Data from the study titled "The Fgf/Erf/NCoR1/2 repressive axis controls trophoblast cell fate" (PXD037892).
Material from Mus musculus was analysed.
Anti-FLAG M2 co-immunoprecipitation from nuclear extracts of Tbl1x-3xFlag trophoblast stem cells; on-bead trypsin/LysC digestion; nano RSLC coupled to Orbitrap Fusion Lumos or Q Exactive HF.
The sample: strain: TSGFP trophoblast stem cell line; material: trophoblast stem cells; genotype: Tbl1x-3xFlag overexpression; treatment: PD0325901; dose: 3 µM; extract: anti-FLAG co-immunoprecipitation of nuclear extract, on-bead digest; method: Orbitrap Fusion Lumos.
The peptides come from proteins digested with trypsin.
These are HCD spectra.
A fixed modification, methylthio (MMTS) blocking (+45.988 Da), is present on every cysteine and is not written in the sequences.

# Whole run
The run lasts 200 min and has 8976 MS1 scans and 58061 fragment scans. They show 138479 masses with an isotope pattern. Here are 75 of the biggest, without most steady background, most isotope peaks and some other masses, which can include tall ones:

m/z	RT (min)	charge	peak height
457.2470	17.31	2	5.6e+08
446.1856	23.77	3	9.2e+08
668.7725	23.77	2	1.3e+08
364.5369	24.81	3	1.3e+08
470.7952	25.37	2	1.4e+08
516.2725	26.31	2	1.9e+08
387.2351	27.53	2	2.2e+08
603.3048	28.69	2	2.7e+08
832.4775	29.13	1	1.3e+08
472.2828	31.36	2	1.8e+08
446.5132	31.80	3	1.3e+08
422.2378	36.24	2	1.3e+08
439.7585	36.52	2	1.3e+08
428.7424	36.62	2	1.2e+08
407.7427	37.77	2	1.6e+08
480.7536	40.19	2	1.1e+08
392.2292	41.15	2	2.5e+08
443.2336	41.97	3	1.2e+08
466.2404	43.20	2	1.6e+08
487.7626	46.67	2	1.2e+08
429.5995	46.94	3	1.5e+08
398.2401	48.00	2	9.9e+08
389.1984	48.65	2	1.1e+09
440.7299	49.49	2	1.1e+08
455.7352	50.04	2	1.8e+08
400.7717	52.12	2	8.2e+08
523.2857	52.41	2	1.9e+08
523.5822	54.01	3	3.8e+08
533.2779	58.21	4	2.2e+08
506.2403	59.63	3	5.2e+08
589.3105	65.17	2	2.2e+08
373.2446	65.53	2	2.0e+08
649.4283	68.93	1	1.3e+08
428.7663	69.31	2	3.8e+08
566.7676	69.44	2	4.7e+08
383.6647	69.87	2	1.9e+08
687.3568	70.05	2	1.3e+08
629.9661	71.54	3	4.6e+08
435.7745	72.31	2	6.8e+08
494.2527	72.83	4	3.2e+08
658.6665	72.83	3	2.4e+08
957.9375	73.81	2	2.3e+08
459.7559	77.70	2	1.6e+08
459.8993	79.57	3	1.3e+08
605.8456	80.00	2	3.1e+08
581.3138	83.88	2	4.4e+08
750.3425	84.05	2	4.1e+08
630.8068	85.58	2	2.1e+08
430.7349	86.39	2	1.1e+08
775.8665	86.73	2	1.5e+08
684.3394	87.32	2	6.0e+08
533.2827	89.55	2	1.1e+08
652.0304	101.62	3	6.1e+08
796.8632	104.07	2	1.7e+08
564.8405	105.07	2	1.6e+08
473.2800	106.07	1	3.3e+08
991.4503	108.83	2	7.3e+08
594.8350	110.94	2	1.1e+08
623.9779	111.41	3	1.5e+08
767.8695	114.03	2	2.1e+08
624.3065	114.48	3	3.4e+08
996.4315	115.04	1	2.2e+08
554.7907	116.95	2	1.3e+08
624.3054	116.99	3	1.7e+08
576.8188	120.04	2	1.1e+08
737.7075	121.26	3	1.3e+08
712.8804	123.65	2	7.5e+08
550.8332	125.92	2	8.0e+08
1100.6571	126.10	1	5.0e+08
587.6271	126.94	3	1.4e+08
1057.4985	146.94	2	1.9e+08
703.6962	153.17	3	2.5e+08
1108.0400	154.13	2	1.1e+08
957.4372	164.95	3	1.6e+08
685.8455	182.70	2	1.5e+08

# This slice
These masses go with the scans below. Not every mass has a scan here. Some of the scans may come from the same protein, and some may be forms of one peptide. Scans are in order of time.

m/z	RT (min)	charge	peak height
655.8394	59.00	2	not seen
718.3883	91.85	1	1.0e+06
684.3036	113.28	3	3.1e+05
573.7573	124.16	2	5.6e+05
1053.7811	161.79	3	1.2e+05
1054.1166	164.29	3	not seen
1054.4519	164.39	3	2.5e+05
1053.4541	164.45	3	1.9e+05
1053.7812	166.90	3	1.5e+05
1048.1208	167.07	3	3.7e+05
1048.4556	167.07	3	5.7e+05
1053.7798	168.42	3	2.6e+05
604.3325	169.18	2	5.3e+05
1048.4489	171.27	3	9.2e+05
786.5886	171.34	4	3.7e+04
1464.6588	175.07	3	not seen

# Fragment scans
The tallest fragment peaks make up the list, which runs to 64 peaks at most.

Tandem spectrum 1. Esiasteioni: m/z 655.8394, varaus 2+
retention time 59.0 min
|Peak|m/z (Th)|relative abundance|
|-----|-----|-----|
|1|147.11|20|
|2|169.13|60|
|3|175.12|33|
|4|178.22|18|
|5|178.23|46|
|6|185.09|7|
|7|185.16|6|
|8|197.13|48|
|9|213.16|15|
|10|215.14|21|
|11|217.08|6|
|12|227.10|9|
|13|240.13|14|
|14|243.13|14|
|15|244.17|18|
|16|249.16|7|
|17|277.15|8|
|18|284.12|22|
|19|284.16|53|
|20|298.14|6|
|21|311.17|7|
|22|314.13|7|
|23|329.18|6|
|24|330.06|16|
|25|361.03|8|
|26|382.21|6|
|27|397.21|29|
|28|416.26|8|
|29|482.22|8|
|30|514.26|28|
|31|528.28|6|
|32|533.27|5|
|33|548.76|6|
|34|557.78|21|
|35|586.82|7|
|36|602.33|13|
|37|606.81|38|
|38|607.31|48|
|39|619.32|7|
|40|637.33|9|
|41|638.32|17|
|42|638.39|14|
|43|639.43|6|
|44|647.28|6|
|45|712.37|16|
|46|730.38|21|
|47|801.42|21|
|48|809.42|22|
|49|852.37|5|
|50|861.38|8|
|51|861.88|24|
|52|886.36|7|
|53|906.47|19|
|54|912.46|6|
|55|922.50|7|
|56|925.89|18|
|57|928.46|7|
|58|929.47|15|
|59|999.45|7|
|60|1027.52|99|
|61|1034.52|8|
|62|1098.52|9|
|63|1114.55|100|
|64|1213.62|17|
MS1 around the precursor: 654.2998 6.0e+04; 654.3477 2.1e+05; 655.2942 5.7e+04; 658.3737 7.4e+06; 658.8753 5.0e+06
Sequence: PVSPEAQADLQR - almost certain, 99%
From: NHS-like protein 3 (Nhsl3, A2A7S8)
Peak assignments: 175.12 -> y1; 416.26 -> y3; 602.33 -> y5; 730.38 -> y6; 801.42 -> y7; 1027.52 -> y9; 514.26 -> y9++; 1114.55 -> y10; 557.78 -> y10++; 1213.62 -> y11; 607.31 -> y11++; 197.13 -> b2; 284.16 -> b3; 712.37 -> y6-H2O; 912.46 -> y8-H2O; 169.13 -> a2; 185.09 -> SP internal; 227.10 -> PE internal; 298.14 -> PEA internal; 314.13 -> SPE internal

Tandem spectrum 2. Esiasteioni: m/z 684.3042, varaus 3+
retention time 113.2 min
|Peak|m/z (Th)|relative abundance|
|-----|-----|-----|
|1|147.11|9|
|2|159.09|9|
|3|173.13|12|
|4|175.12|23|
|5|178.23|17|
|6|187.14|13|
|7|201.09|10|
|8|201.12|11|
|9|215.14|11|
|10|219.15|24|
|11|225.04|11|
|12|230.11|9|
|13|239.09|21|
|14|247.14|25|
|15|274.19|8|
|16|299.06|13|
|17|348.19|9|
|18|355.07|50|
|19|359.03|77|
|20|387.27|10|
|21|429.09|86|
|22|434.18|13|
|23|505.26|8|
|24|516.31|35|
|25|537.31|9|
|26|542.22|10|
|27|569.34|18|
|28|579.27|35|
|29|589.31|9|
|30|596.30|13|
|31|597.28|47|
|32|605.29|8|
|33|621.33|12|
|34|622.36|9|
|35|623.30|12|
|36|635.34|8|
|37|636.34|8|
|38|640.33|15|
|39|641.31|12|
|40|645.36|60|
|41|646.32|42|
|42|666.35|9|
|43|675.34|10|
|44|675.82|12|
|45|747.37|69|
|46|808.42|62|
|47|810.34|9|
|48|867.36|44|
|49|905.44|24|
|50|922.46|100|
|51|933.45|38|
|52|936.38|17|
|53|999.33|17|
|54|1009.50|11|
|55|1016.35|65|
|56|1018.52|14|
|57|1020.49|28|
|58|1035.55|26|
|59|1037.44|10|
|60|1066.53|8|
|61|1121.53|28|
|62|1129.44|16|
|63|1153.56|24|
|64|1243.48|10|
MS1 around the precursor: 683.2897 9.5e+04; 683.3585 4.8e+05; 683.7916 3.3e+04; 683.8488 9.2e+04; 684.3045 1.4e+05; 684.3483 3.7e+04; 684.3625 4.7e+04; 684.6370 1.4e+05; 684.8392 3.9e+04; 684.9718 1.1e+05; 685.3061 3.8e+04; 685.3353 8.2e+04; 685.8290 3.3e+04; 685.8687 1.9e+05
Sequence: VAGHEDSNGCINYEELVR - almost certain, 99%
From: a variant or close relative of Myosin light polypeptide 6 (Myl6, Q60605)
Peak assignments: 175.12 -> y1; 274.19 -> y2; 387.27 -> y3; 516.31 -> y4; 645.36 -> y5; 808.42 -> y6; 922.46 -> y7; 1035.55 -> y8; 810.34 -> b8; 867.36 -> b9; 434.18 -> b9++; 1016.35 -> b10; 1129.44 -> b11; 1243.48 -> b12; 905.44 -> y7-NH3; 1018.52 -> y8-NH3; 999.33 -> b10-NH3

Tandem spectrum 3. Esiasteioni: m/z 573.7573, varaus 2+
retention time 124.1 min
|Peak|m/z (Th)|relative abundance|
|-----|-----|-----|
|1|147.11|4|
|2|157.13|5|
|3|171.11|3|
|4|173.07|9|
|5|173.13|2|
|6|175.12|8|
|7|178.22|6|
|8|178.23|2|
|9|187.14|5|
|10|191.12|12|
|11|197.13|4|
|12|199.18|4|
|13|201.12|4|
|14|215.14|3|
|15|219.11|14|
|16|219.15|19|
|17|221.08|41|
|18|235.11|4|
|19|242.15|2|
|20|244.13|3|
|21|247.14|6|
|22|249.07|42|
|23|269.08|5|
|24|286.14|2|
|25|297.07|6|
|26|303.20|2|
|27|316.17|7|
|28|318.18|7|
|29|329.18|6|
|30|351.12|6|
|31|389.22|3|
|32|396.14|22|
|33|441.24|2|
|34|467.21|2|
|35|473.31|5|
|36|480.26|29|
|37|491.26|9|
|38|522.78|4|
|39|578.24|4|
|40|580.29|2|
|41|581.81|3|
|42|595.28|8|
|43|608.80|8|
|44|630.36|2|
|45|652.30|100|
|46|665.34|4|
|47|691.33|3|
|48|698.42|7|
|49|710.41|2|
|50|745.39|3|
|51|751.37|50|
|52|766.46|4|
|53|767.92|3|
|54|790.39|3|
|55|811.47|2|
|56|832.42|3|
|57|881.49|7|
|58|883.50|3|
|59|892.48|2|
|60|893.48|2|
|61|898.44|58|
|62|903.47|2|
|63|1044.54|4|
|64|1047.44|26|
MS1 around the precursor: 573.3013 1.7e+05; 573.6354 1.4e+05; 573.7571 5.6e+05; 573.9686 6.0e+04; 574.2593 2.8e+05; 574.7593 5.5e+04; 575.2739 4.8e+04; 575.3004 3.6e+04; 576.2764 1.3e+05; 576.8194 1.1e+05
Sequence: VCFVGDGFTR - almost certain, 99%
From: Ribosome biogenesis protein NSA2 homolog (Nsa2, Q9CR47)
Peak assignments: 175.12 -> y1; 480.26 -> y4; 595.28 -> y5; 652.30 -> y6; 751.37 -> y7; 898.44 -> y8; 1047.44 -> y9; 249.07 -> b2; 396.14 -> b3; 221.08 -> a2; 219.15 -> FV-CO internal; 247.14 -> FV internal; 269.08 -> CF-CO internal; 297.07 -> CF internal

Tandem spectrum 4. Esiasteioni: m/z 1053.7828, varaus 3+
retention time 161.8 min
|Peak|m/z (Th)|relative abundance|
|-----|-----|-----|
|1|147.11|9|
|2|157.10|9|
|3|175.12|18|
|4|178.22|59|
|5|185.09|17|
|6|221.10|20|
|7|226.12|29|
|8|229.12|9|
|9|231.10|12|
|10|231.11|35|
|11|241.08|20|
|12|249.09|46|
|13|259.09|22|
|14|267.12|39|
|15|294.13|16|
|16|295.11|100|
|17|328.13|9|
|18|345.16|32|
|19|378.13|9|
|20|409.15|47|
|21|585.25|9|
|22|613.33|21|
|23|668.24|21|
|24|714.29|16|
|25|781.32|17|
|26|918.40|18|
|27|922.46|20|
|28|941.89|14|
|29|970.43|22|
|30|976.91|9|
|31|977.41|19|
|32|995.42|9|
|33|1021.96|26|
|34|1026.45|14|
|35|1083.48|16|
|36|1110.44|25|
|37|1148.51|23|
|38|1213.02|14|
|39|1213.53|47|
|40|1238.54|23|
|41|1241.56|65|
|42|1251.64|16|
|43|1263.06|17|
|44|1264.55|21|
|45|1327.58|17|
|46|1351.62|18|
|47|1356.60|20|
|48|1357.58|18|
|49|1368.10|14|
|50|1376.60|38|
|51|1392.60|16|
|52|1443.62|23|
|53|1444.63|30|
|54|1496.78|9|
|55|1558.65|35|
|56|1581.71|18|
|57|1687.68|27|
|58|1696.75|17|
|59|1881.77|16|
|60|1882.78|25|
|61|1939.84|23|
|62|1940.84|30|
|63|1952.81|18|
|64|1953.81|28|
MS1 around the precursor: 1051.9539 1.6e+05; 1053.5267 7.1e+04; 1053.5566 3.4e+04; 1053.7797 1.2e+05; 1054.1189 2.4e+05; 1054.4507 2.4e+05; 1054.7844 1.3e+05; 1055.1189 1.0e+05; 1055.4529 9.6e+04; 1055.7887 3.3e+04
Sequence: M[+15.9949]TEEEVEMLVAGHEDSN[+0.9840]GCINYEELVR - almost certain, 98%
From: a variant or close relative of Myosin light polypeptide 6 (Myl6, Q60605)
Peak assignments: 175.12 -> y1; 922.46 -> y7; 1241.56 -> y10; 1356.60 -> y11; 1443.62 -> y12; 1558.65 -> y13; 1687.68 -> y14; 1881.77 -> y16; 1952.81 -> y17; 976.91 -> y17++; 1026.45 -> y18++; 1148.51 -> y20++; 1213.02 -> y21++; 249.09 -> b2; 378.13 -> b3; 185.09 -> b2-CH4SO; 1110.44 -> b20-H2O++; 221.10 -> a2; 977.41 -> y17++ iso1; 1444.63 -> y12 iso1; 1882.78 -> y16 iso1; 1953.81 -> y17 iso1

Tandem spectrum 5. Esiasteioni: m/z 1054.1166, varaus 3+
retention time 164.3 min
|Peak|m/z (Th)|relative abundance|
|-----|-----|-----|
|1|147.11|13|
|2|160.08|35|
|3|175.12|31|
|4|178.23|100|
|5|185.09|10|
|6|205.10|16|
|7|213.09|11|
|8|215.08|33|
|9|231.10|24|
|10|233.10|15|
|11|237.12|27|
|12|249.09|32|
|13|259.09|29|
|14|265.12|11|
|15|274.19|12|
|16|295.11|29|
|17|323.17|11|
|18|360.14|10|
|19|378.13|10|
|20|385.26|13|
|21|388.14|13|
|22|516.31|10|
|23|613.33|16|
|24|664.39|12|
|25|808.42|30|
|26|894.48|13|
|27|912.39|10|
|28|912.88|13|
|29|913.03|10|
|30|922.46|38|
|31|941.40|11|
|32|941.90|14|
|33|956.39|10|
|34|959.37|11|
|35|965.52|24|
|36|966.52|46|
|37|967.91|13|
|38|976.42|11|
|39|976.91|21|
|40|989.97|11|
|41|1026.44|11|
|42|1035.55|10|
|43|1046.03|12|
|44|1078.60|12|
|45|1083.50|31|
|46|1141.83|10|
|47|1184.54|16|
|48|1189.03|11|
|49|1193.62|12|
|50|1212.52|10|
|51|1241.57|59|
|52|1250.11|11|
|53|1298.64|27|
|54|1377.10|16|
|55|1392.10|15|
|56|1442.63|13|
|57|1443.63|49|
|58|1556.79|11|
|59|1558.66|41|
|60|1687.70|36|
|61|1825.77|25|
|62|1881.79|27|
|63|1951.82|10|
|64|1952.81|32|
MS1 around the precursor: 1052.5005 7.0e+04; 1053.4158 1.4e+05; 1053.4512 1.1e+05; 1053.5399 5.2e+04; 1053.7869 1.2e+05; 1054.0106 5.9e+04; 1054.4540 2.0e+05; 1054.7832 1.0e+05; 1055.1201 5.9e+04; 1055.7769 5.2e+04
Sequence: M[+15.9949]TEEEVEMLVAGHEDSN[+0.9840]GCINYEELVR picked at isotope +1 - highly likely, 90%
From: a variant or close relative of Myosin light polypeptide 6 (Myl6, Q60605)
Peak assignments: 175.12 -> y1; 274.19 -> y2; 516.31 -> y4; 808.42 -> y6; 922.46 -> y7; 1035.55 -> y8; 1184.54 -> y9; 1241.57 -> y10; 1443.63 -> y12; 1558.66 -> y13; 1687.70 -> y14; 912.88 -> y15++; 1881.79 -> y16; 941.40 -> y16++; 1952.81 -> y17; 976.91 -> y17++; 1026.44 -> y18++; 249.09 -> b2; 378.13 -> b3; 967.91 -> y17-H2O++; 185.09 -> b2-CH4SO; 360.14 -> TEE internal; 388.14 -> EEE internal; 941.90 -> y16++ iso1

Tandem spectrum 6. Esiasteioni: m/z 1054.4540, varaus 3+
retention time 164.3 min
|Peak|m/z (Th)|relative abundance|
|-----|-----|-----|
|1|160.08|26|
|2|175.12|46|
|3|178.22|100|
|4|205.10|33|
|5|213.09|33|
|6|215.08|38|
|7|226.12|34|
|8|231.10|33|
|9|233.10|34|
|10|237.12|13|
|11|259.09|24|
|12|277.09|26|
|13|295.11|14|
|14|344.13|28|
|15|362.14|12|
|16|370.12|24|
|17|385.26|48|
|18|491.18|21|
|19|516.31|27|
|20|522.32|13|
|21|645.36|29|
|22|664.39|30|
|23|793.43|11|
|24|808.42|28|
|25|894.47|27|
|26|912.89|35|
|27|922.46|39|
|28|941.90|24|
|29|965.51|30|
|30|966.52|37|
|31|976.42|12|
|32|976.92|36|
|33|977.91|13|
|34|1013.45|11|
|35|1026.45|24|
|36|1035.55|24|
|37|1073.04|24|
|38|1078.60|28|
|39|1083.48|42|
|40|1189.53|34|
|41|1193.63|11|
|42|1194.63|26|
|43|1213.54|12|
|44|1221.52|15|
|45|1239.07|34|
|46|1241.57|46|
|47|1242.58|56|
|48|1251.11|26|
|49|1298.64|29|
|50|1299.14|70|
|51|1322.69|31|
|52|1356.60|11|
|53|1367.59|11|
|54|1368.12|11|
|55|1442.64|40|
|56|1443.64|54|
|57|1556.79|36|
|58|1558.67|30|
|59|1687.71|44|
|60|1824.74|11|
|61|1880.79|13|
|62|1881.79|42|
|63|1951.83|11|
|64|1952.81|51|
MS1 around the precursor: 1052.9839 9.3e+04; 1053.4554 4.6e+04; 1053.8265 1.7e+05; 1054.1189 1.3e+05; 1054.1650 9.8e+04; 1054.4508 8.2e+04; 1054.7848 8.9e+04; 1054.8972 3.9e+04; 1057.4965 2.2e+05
Sequence: MTEEEVEM[+15.9949]LVAGHEDSN[+0.9840]GCINYEELVR picked at isotope +2 - highly likely, 90%
From: a variant or close relative of Myosin light polypeptide 6 (Myl6, Q60605)
Peak assignments: 175.12 -> y1; 516.31 -> y4; 645.36 -> y5; 808.42 -> y6; 922.46 -> y7; 1035.55 -> y8; 1241.57 -> y10; 1356.60 -> y11; 1443.64 -> y12; 1558.67 -> y13; 1687.71 -> y14; 1824.74 -> y15; 912.89 -> y15++; 1881.79 -> y16; 1952.81 -> y17; 976.92 -> y17++; 1026.45 -> y18++; 976.42 -> y25+++; 233.10 -> b2; 362.14 -> b3; 491.18 -> b4; 215.08 -> b2-H2O; 344.13 -> b3-H2O; 1189.53 -> b10-H2O; 205.10 -> a2; 213.09 -> TE-H2O internal; 231.10 -> TE internal; 259.09 -> EE internal; 277.09 -> EM[+15.9949] internal; 1242.58 -> y10 iso1

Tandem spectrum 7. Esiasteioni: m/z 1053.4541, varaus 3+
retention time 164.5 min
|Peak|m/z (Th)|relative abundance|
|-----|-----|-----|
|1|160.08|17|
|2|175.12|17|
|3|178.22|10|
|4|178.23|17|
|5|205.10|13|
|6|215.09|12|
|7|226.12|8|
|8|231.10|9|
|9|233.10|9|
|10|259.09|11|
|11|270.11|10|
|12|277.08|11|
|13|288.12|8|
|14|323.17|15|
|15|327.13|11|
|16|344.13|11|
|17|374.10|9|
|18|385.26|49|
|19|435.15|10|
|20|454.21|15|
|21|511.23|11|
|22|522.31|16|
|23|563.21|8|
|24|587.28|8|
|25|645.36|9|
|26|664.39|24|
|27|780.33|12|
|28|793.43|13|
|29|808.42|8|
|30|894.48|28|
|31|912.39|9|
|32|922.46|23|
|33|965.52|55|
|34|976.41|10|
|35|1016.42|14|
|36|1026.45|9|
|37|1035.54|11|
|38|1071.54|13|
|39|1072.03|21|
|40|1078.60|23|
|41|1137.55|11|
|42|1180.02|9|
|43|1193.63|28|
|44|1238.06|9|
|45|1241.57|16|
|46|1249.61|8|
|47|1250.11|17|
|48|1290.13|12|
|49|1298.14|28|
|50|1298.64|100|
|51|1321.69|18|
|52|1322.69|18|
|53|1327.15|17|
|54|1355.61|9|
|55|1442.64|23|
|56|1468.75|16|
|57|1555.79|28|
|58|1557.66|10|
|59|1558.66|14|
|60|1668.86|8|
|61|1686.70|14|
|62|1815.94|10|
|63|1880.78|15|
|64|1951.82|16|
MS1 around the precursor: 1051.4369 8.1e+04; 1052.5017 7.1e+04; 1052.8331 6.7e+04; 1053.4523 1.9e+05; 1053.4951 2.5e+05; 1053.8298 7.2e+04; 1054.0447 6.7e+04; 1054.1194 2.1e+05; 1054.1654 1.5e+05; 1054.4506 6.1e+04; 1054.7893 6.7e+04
Against scan 4, the neutral mass is about 0.99 Da lighter. Recurring here: scan 4's y1, y7 and y10. Moved by the same mass: that scan's y11 to 1355.61, y12 to 1442.64, y13 to 1557.66, y14 to 1686.70, y16 to 1880.78.
Sequence: MTEEEVEM[+15.9949]LVAGHEDSNGCINYEELVR - almost certain, 99%
From: a variant or close relative of Myosin light polypeptide 6 (Myl6, Q60605)
Peak assignments: 175.12 -> y1; 645.36 -> y5; 808.42 -> y6; 922.46 -> y7; 1035.54 -> y8; 1241.57 -> y10; 1355.61 -> y11; 1442.64 -> y12; 1557.66 -> y13; 1686.70 -> y14; 912.39 -> y15++; 1880.78 -> y16; 1951.82 -> y17; 976.41 -> y17++; 233.10 -> b2; 215.09 -> b2-H2O; 344.13 -> b3-H2O; 205.10 -> a2; 1558.66 -> y13 iso1

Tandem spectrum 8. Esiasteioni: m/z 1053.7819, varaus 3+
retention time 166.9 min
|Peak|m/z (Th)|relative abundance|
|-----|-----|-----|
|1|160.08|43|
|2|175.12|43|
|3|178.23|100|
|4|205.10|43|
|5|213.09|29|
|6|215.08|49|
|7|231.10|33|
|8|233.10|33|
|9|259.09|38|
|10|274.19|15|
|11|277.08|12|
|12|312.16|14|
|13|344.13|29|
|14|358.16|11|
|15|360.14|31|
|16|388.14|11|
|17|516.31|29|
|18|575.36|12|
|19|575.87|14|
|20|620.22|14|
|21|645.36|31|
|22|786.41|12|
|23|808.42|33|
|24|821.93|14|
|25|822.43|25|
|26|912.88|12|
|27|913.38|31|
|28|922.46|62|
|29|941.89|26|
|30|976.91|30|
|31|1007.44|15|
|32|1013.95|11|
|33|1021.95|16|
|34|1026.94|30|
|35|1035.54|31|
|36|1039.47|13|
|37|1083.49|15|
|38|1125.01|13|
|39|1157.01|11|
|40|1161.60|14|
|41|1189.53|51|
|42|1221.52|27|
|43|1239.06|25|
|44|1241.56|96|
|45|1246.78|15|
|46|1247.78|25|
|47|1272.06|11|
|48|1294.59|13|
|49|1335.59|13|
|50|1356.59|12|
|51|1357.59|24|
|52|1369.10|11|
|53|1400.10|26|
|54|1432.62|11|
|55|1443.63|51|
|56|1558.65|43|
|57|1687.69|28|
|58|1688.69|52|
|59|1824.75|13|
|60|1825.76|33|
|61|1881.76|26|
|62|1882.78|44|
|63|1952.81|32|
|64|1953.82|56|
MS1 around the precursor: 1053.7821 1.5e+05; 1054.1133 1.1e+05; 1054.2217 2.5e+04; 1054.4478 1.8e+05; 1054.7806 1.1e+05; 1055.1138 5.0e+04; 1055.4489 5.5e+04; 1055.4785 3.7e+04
The same precursor as scan 4, but 5 min later. A modification may sit on another residue here, which would move the fragments between the two sites. The peaks in common include scan 4's y10, y11, y12, y13, y14, y16, y17 and y17++.
Sequence: MTEEEVEM[+15.9949]LVAGHEDSN[+0.9840]GCINYEELVR - almost certain, 99%
From: a variant or close relative of Myosin light polypeptide 6 (Myl6, Q60605)
Peak assignments: 175.12 -> y1; 274.19 -> y2; 516.31 -> y4; 645.36 -> y5; 808.42 -> y6; 922.46 -> y7; 1035.54 -> y8; 1241.56 -> y10; 1356.59 -> y11; 1443.63 -> y12; 1558.65 -> y13; 1687.69 -> y14; 1824.75 -> y15; 912.88 -> y15++; 1881.76 -> y16; 1952.81 -> y17; 976.91 -> y17++; 233.10 -> b2; 620.22 -> b5; 1335.59 -> b12; 215.08 -> b2-H2O; 344.13 -> b3-H2O; 205.10 -> a2; 213.09 -> TE-H2O internal; 231.10 -> TE internal; 259.09 -> EE internal; 277.08 -> EM[+15.9949] internal; 358.16 -> EEV internal; 360.14 -> TEE internal; 388.14 -> EEE internal; 1688.69 -> y14 iso1; 1953.82 -> y17 iso1

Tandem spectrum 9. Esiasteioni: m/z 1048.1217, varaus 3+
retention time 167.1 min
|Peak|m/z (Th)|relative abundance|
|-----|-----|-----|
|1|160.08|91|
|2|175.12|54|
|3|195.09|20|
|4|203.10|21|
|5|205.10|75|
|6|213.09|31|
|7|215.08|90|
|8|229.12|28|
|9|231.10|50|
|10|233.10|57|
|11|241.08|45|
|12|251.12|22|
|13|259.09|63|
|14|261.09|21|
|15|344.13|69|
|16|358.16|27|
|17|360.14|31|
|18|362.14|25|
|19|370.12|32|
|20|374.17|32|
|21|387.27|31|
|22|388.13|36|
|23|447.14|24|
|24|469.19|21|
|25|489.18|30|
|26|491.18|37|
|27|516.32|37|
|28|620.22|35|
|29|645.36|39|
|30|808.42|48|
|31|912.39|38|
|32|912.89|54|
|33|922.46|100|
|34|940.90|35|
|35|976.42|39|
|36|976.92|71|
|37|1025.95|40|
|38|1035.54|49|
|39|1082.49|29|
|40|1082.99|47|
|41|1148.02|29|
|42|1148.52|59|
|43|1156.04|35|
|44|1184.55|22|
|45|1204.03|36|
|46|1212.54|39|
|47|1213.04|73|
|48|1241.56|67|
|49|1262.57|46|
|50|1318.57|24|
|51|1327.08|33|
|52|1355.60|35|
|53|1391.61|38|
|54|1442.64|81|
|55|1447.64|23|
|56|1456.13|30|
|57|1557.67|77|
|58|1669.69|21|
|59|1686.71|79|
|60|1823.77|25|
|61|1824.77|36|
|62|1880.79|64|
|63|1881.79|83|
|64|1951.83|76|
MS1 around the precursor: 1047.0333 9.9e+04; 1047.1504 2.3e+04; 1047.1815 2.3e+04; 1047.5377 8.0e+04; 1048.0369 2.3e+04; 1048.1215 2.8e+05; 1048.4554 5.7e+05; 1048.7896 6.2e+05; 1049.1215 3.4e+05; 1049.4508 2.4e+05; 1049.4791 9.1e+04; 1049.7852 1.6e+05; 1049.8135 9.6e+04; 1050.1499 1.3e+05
Relative to scan 7, this peptide measures about 16.00 Da lighter. Shared peaks include that scan's y11, y12, y13, y14, y15++, y16, y17 and y17++.
Sequence: MTEEEVEMLVAGHEDSNGCINYEELVR - almost certain, 99%
From: a variant or close relative of Myosin light polypeptide 6 (Myl6, Q60605)
Peak assignments: 175.12 -> y1; 387.27 -> y3; 516.32 -> y4; 645.36 -> y5; 808.42 -> y6; 922.46 -> y7; 1035.54 -> y8; 1184.55 -> y9; 1241.56 -> y10; 1355.60 -> y11; 1442.64 -> y12; 1557.67 -> y13; 1686.71 -> y14; 1823.77 -> y15; 912.39 -> y15++; 1880.79 -> y16; 940.90 -> y16++; 1951.83 -> y17; 976.42 -> y17++; 1025.95 -> y18++; 1082.49 -> y19++; 1148.02 -> y20++; 1212.54 -> y21++; 233.10 -> b2; 362.14 -> b3; 491.18 -> b4; 620.22 -> b5; 1262.57 -> b11; 1669.69 -> y14-NH3; 215.08 -> b2-H2O; 344.13 -> b3-H2O; 205.10 -> a2; 195.09 -> GH internal; 203.10 -> TE-CO internal; 213.09 -> TE-H2O internal; 229.12 -> EV internal; 231.10 -> TE internal; 241.08 -> EE-H2O internal; 259.09 -> EE internal; 261.09 -> EM internal; 358.16 -> EEV internal; 360.14 -> TEE internal; 370.12 -> EEE-H2O internal; 374.17 -> EML internal; 388.13 -> EEE internal; 912.89 -> y15++ iso1; 976.92 -> y17++ iso1; 1082.99 -> y19++ iso1; 1148.52 -> y20++ iso1; 1213.04 -> y21++ iso1; 1824.77 -> y15 iso1; 1881.79 -> y16 iso1

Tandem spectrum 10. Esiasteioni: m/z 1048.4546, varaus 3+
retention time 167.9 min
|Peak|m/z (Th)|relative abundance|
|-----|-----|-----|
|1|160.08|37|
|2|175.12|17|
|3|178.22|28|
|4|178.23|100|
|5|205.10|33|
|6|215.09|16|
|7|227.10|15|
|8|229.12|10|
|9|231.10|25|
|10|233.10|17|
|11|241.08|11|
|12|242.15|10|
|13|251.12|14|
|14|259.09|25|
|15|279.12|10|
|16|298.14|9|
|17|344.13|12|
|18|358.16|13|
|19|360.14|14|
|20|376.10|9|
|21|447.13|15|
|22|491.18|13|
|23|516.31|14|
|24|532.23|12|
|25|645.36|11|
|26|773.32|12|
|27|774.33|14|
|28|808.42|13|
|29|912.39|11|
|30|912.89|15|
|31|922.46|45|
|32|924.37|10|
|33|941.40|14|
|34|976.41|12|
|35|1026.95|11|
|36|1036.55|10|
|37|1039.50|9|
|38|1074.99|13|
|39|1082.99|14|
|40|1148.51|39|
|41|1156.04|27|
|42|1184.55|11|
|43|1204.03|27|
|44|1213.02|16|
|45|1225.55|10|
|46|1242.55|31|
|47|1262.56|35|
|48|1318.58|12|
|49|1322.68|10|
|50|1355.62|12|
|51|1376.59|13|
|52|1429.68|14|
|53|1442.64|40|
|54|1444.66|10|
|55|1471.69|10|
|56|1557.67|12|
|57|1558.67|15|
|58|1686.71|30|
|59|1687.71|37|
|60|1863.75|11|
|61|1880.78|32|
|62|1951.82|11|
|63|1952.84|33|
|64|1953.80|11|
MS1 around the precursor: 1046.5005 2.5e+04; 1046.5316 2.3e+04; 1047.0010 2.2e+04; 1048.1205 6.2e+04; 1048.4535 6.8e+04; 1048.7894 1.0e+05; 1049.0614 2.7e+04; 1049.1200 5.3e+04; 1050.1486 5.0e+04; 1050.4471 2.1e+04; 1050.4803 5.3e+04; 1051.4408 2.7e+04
Sequence: MTEEEVEMLVAGHEDSNGCINYEELVR picked at isotope +1 - almost certain, 99%
From: a variant or close relative of Myosin light polypeptide 6 (Myl6, Q60605)
Peak assignments: 175.12 -> y1; 516.31 -> y4; 645.36 -> y5; 808.42 -> y6; 922.46 -> y7; 1184.55 -> y9; 1355.62 -> y11; 1442.64 -> y12; 1557.67 -> y13; 1686.71 -> y14; 912.39 -> y15++; 1880.78 -> y16; 1951.82 -> y17; 976.41 -> y17++; 233.10 -> b2; 491.18 -> b4; 1262.56 -> b11; 1863.75 -> y16-NH3; 1204.03 -> y21-NH3++; 215.09 -> b2-H2O; 344.13 -> b3-H2O; 205.10 -> a2; 358.16 -> EEV internal; 360.14 -> TEE internal; 912.89 -> y15++ iso1; 1558.67 -> y13 iso1; 1687.71 -> y14 iso1; 1952.84 -> y17 iso1

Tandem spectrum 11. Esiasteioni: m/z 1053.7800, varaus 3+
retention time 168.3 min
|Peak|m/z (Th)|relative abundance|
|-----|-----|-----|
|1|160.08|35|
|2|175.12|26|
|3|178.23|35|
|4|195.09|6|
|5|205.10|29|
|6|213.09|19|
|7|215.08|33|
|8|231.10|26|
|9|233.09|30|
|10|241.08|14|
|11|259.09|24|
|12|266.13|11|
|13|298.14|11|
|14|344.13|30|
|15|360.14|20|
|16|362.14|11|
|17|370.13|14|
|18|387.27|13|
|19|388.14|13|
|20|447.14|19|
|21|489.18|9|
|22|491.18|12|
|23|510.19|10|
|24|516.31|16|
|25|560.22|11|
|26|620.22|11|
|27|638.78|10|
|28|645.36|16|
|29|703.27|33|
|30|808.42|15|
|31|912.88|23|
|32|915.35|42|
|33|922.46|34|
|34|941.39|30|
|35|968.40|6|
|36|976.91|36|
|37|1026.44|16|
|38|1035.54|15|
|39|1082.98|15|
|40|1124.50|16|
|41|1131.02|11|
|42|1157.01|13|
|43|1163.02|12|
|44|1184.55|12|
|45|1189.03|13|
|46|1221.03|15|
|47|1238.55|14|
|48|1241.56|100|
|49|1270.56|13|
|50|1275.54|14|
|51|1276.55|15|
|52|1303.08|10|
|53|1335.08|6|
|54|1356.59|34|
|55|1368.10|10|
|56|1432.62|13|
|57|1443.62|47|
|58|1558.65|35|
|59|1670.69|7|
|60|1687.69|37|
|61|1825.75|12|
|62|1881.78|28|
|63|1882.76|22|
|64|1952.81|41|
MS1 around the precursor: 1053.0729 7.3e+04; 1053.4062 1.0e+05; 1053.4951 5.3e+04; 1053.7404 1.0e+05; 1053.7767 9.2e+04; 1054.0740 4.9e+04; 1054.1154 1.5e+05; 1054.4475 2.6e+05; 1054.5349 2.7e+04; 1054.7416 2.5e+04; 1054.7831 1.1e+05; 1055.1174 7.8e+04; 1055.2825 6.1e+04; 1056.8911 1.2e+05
Same precursor as scan 8. The peaks in common include that scan's y11, y12, y13, y14, y15++, y16, y17 and y17++.
Sequence: MTEEEVEM[+15.9949]LVAGHEDSN[+0.9840]GCINYEELVR - almost certain, 99%
From: a variant or close relative of Myosin light polypeptide 6 (Myl6, Q60605)
Peak assignments: 175.12 -> y1; 387.27 -> y3; 516.31 -> y4; 645.36 -> y5; 808.42 -> y6; 922.46 -> y7; 1035.54 -> y8; 1184.55 -> y9; 1241.56 -> y10; 1356.59 -> y11; 1443.62 -> y12; 1558.65 -> y13; 1687.69 -> y14; 912.88 -> y15++; 1881.78 -> y16; 941.39 -> y16++; 1952.81 -> y17; 976.91 -> y17++; 1026.44 -> y18++; 1082.98 -> y19++; 1221.03 -> y21++; 1270.56 -> y22++; 1335.08 -> y23++; 233.09 -> b2; 362.14 -> b3; 491.18 -> b4; 620.22 -> b5; 968.40 -> y17-NH3++; 1189.03 -> y21-CH4SO++; 1238.55 -> y22-CH4SO++; 1303.08 -> y23-CH4SO++; 215.08 -> b2-H2O; 344.13 -> b3-H2O; 205.10 -> a2; 195.09 -> GH internal; 213.09 -> TE-H2O internal; 231.10 -> TE internal; 241.08 -> EE-H2O internal; 259.09 -> EE internal; 266.13 -> AGH internal; 360.14 -> TEE internal; 370.13 -> EEE-H2O internal; 388.14 -> EEE internal; 447.14 -> EDSN[+0.9840] internal; 489.18 -> TEEE internal

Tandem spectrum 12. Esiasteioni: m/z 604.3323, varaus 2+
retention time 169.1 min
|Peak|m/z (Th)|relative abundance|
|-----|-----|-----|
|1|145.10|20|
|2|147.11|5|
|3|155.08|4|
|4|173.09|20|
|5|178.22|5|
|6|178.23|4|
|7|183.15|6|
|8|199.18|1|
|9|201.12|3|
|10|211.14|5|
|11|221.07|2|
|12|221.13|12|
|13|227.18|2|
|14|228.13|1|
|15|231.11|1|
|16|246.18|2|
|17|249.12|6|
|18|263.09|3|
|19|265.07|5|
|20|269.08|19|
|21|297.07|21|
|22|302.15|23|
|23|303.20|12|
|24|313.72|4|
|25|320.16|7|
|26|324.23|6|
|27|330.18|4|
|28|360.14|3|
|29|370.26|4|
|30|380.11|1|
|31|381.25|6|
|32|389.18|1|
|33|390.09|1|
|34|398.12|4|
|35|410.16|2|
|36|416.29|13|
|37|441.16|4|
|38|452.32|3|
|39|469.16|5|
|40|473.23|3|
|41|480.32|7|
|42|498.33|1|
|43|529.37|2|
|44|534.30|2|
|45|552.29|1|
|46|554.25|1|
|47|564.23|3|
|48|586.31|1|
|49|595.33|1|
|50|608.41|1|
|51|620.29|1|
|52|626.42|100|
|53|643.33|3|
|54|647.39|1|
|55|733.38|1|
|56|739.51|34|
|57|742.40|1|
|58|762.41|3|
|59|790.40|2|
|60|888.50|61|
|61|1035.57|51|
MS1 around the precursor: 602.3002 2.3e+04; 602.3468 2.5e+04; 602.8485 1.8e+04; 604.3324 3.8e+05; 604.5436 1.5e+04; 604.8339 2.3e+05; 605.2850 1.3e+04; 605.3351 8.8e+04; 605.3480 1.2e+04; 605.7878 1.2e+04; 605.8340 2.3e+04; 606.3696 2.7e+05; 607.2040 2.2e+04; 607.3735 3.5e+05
Sequence: ATFCLPILGVK - almost certain, 99%
From: Ribosome biogenesis protein NSA2 homolog (Nsa2, Q9CR47)
Peak assignments: 147.11 -> y1; 246.18 -> y2; 303.20 -> y3; 416.29 -> y4; 529.37 -> y5; 626.42 -> y6; 313.72 -> y6++; 739.51 -> y7; 370.26 -> y7++; 888.50 -> y8; 1035.57 -> y9; 173.09 -> b2; 320.16 -> b3; 469.16 -> b4; 155.08 -> b2-H2O; 302.15 -> b3-H2O; 564.23 -> b5-H2O; 145.10 -> a2; 441.16 -> a4; 595.33 -> p-H2O++; 183.15 -> LP-CO internal; 199.18 -> IL-CO internal; 211.14 -> LP internal; 221.13 -> TF-CO internal; 227.18 -> IL internal; 231.11 -> TF-H2O internal; 249.12 -> TF internal; 263.09 -> CL internal; 269.08 -> FC-CO internal; 297.07 -> FC internal; 324.23 -> LPI internal; 360.14 -> CLP internal; 380.11 -> TFC-H2O internal; 381.25 -> PILG internal; 398.12 -> TFC internal; 410.16 -> FCL internal; 473.23 -> CLPI internal; 480.32 -> PILGV internal

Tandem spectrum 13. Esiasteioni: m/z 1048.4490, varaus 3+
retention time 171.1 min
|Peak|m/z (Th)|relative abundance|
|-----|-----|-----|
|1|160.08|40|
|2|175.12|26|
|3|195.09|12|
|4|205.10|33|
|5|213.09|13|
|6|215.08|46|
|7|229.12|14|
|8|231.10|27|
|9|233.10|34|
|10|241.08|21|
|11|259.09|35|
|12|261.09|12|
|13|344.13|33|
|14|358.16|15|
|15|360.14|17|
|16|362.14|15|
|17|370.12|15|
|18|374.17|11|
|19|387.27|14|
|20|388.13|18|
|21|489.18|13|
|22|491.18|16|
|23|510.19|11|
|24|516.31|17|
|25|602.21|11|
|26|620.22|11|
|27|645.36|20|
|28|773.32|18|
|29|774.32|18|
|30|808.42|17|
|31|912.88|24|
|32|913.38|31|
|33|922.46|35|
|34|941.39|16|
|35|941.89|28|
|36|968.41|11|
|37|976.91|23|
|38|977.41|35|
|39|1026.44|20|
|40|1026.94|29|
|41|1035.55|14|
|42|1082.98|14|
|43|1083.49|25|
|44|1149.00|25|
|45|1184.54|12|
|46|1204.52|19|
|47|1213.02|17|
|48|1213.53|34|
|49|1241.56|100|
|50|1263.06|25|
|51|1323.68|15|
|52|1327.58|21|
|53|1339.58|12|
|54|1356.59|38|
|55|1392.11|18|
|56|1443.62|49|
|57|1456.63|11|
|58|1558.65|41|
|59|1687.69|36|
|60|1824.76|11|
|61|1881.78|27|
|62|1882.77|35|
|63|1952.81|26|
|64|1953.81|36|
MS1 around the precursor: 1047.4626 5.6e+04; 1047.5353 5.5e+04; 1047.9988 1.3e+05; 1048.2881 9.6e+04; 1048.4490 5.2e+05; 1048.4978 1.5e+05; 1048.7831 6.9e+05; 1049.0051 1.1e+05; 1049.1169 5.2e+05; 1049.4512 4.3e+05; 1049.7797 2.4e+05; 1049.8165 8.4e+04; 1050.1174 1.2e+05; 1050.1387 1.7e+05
Against scan 9, the neutral mass is about 0.98 Da heavier. Recurring here: that scan's y3, y4, y5, y6, y7, y8, y9 and y10. Moved by the same mass: that scan's y11 to 1356.59, y12 to 1443.62, y13 to 1558.65, y14 to 1687.69, y15 to 1824.76.
Sequence: MTEEEVEMLVAGHEDSN[+0.9840]GCINYEELVR - almost certain, 99%
From: a variant or close relative of Myosin light polypeptide 6 (Myl6, Q60605)
Peak assignments: 175.12 -> y1; 387.27 -> y3; 516.31 -> y4; 645.36 -> y5; 808.42 -> y6; 922.46 -> y7; 1035.55 -> y8; 1184.54 -> y9; 1241.56 -> y10; 1356.59 -> y11; 1443.62 -> y12; 1558.65 -> y13; 1687.69 -> y14; 1824.76 -> y15; 912.88 -> y15++; 1881.78 -> y16; 941.39 -> y16++; 1952.81 -> y17; 976.91 -> y17++; 1026.44 -> y18++; 1082.98 -> y19++; 1213.02 -> y21++; 233.10 -> b2; 362.14 -> b3; 491.18 -> b4; 620.22 -> b5; 1456.63 -> b13; 1339.58 -> y11-NH3; 1204.52 -> y21-NH3++; 215.08 -> b2-H2O; 344.13 -> b3-H2O; 602.21 -> b5-H2O; 205.10 -> a2; 195.09 -> GH internal; 213.09 -> TE-H2O internal; 229.12 -> EV internal; 231.10 -> TE internal; 241.08 -> EE-H2O internal; 259.09 -> EE internal; 261.09 -> EM internal; 358.16 -> EEV internal; 360.14 -> TEE internal; 370.12 -> EEE-H2O internal; 374.17 -> EML internal; 388.13 -> EEE internal; 913.38 -> y15++ iso1; 941.89 -> y16++ iso1; 977.41 -> y17++ iso1; 1026.94 -> y18++ iso1; 1083.49 -> y19++ iso1; 1213.53 -> y21++ iso1; 1882.77 -> y16 iso1; 1953.81 -> y17 iso1

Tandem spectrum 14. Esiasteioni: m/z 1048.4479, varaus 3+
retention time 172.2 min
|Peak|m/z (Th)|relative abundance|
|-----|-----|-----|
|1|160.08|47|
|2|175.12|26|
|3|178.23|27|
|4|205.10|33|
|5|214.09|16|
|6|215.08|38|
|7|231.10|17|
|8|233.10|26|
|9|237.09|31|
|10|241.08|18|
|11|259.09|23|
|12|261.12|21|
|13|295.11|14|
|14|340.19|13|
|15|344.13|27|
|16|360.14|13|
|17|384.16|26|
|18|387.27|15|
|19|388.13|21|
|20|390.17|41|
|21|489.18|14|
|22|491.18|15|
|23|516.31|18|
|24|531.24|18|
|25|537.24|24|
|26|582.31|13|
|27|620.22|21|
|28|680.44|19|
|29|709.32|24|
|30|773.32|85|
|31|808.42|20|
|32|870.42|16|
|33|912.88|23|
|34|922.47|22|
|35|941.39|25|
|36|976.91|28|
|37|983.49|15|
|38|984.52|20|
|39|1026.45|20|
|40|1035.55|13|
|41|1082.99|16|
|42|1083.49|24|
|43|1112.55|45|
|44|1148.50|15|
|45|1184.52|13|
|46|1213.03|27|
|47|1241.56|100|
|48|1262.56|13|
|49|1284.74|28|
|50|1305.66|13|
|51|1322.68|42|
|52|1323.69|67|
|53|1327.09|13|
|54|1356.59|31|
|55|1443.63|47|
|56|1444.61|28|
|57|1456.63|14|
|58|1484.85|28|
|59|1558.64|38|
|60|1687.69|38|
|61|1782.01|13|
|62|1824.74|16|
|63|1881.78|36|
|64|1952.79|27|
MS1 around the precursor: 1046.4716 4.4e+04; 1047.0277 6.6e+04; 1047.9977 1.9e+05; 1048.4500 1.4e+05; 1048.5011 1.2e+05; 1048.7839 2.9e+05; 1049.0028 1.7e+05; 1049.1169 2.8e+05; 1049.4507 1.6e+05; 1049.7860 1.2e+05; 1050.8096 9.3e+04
The same precursor as scan 13. Shared peaks include scan 13's y15++, y16, y16++, y17, y17++, y18++, y19++ and y21++.
Sequence: MTEEEVEMLVAGHEDSN[+0.9840]GCINYEELVR - almost certain, 99%
From: a variant or close relative of Myosin light polypeptide 6 (Myl6, Q60605)
Peak assignments: 175.12 -> y1; 387.27 -> y3; 516.31 -> y4; 808.42 -> y6; 922.47 -> y7; 1035.55 -> y8; 1241.56 -> y10; 1356.59 -> y11; 1443.63 -> y12; 1558.64 -> y13; 1687.69 -> y14; 1824.74 -> y15; 912.88 -> y15++; 1881.78 -> y16; 941.39 -> y16++; 1952.79 -> y17; 976.91 -> y17++; 1026.45 -> y18++; 1082.99 -> y19++; 1148.50 -> y20++; 1213.03 -> y21++; 1327.09 -> y23++; 233.10 -> b2; 491.18 -> b4; 620.22 -> b5; 1262.56 -> b11; 1456.63 -> b13; 215.08 -> b2-H2O; 344.13 -> b3-H2O; 205.10 -> a2; 231.10 -> TE internal; 241.08 -> EE-H2O internal; 259.09 -> EE internal; 360.14 -> TEE internal; 388.13 -> EEE internal; 489.18 -> TEEE internal; 1083.49 -> y19++ iso1

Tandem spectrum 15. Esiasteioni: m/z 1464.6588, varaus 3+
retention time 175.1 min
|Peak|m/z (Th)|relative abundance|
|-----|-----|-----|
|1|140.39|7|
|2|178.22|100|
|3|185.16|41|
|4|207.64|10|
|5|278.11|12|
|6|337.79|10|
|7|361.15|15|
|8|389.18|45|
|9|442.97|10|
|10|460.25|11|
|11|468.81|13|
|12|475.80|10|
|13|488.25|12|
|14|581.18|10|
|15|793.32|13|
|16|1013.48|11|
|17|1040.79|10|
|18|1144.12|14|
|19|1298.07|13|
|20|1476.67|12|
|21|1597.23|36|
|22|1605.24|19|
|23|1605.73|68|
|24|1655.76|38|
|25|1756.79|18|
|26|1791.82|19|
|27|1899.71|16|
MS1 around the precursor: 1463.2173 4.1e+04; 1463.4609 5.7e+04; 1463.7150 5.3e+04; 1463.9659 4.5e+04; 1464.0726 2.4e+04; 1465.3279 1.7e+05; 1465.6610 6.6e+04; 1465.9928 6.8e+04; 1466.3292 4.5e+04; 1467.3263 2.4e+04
Sequence: no reliable match

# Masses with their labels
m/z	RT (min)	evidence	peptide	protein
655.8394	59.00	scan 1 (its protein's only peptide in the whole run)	PVSPEAQADLQR	Nhsl3 (rests on one peptide)
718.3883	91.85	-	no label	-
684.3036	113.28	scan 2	VAGHEDSNGCINYEELVR	a variant or close relative of Myl6
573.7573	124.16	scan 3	VCFVGDGFTR	Nsa2
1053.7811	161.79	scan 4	M[+15.9949]TEEEVEMLVAGHEDSN[+0.9840]GCINYEELVR	a variant or close relative of Myl6
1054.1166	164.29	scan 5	M[+15.9949]TEEEVEMLVAGHEDSN[+0.9840]GCINYEELVR picked at isotope +1	a variant or close relative of Myl6
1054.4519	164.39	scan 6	MTEEEVEM[+15.9949]LVAGHEDSN[+0.9840]GCINYEELVR picked at isotope +2	a variant or close relative of Myl6
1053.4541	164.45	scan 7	MTEEEVEM[+15.9949]LVAGHEDSNGCINYEELVR	a variant or close relative of Myl6
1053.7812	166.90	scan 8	MTEEEVEM[+15.9949]LVAGHEDSN[+0.9840]GCINYEELVR	a variant or close relative of Myl6
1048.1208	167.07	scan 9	MTEEEVEMLVAGHEDSNGCINYEELVR	a variant or close relative of Myl6
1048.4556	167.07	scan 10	MTEEEVEMLVAGHEDSNGCINYEELVR picked at isotope +1	a variant or close relative of Myl6
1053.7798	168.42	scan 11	MTEEEVEM[+15.9949]LVAGHEDSN[+0.9840]GCINYEELVR	a variant or close relative of Myl6
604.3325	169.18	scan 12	ATFCLPILGVK	Nsa2
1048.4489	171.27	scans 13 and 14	MTEEEVEMLVAGHEDSN[+0.9840]GCINYEELVR	a variant or close relative of Myl6
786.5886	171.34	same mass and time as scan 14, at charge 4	MTEEEVEMLVAGHEDSN[+0.9840]GCINYEELVR	a variant or close relative of Myl6
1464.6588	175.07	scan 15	no label	-

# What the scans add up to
- Scans 2, 4, 5, 6, 7, 8, 9, 10, 11, 13 and 14: 2 peptides of Myosin light polypeptide 6 (Myl6, Q60605) or of its close relatives.
- Scans 3 and 12: 2 peptides of Ribosome biogenesis protein NSA2 homolog (Nsa2, Q9CR47). These scans cover residues 153-162 and 190-200 of its 260 residues.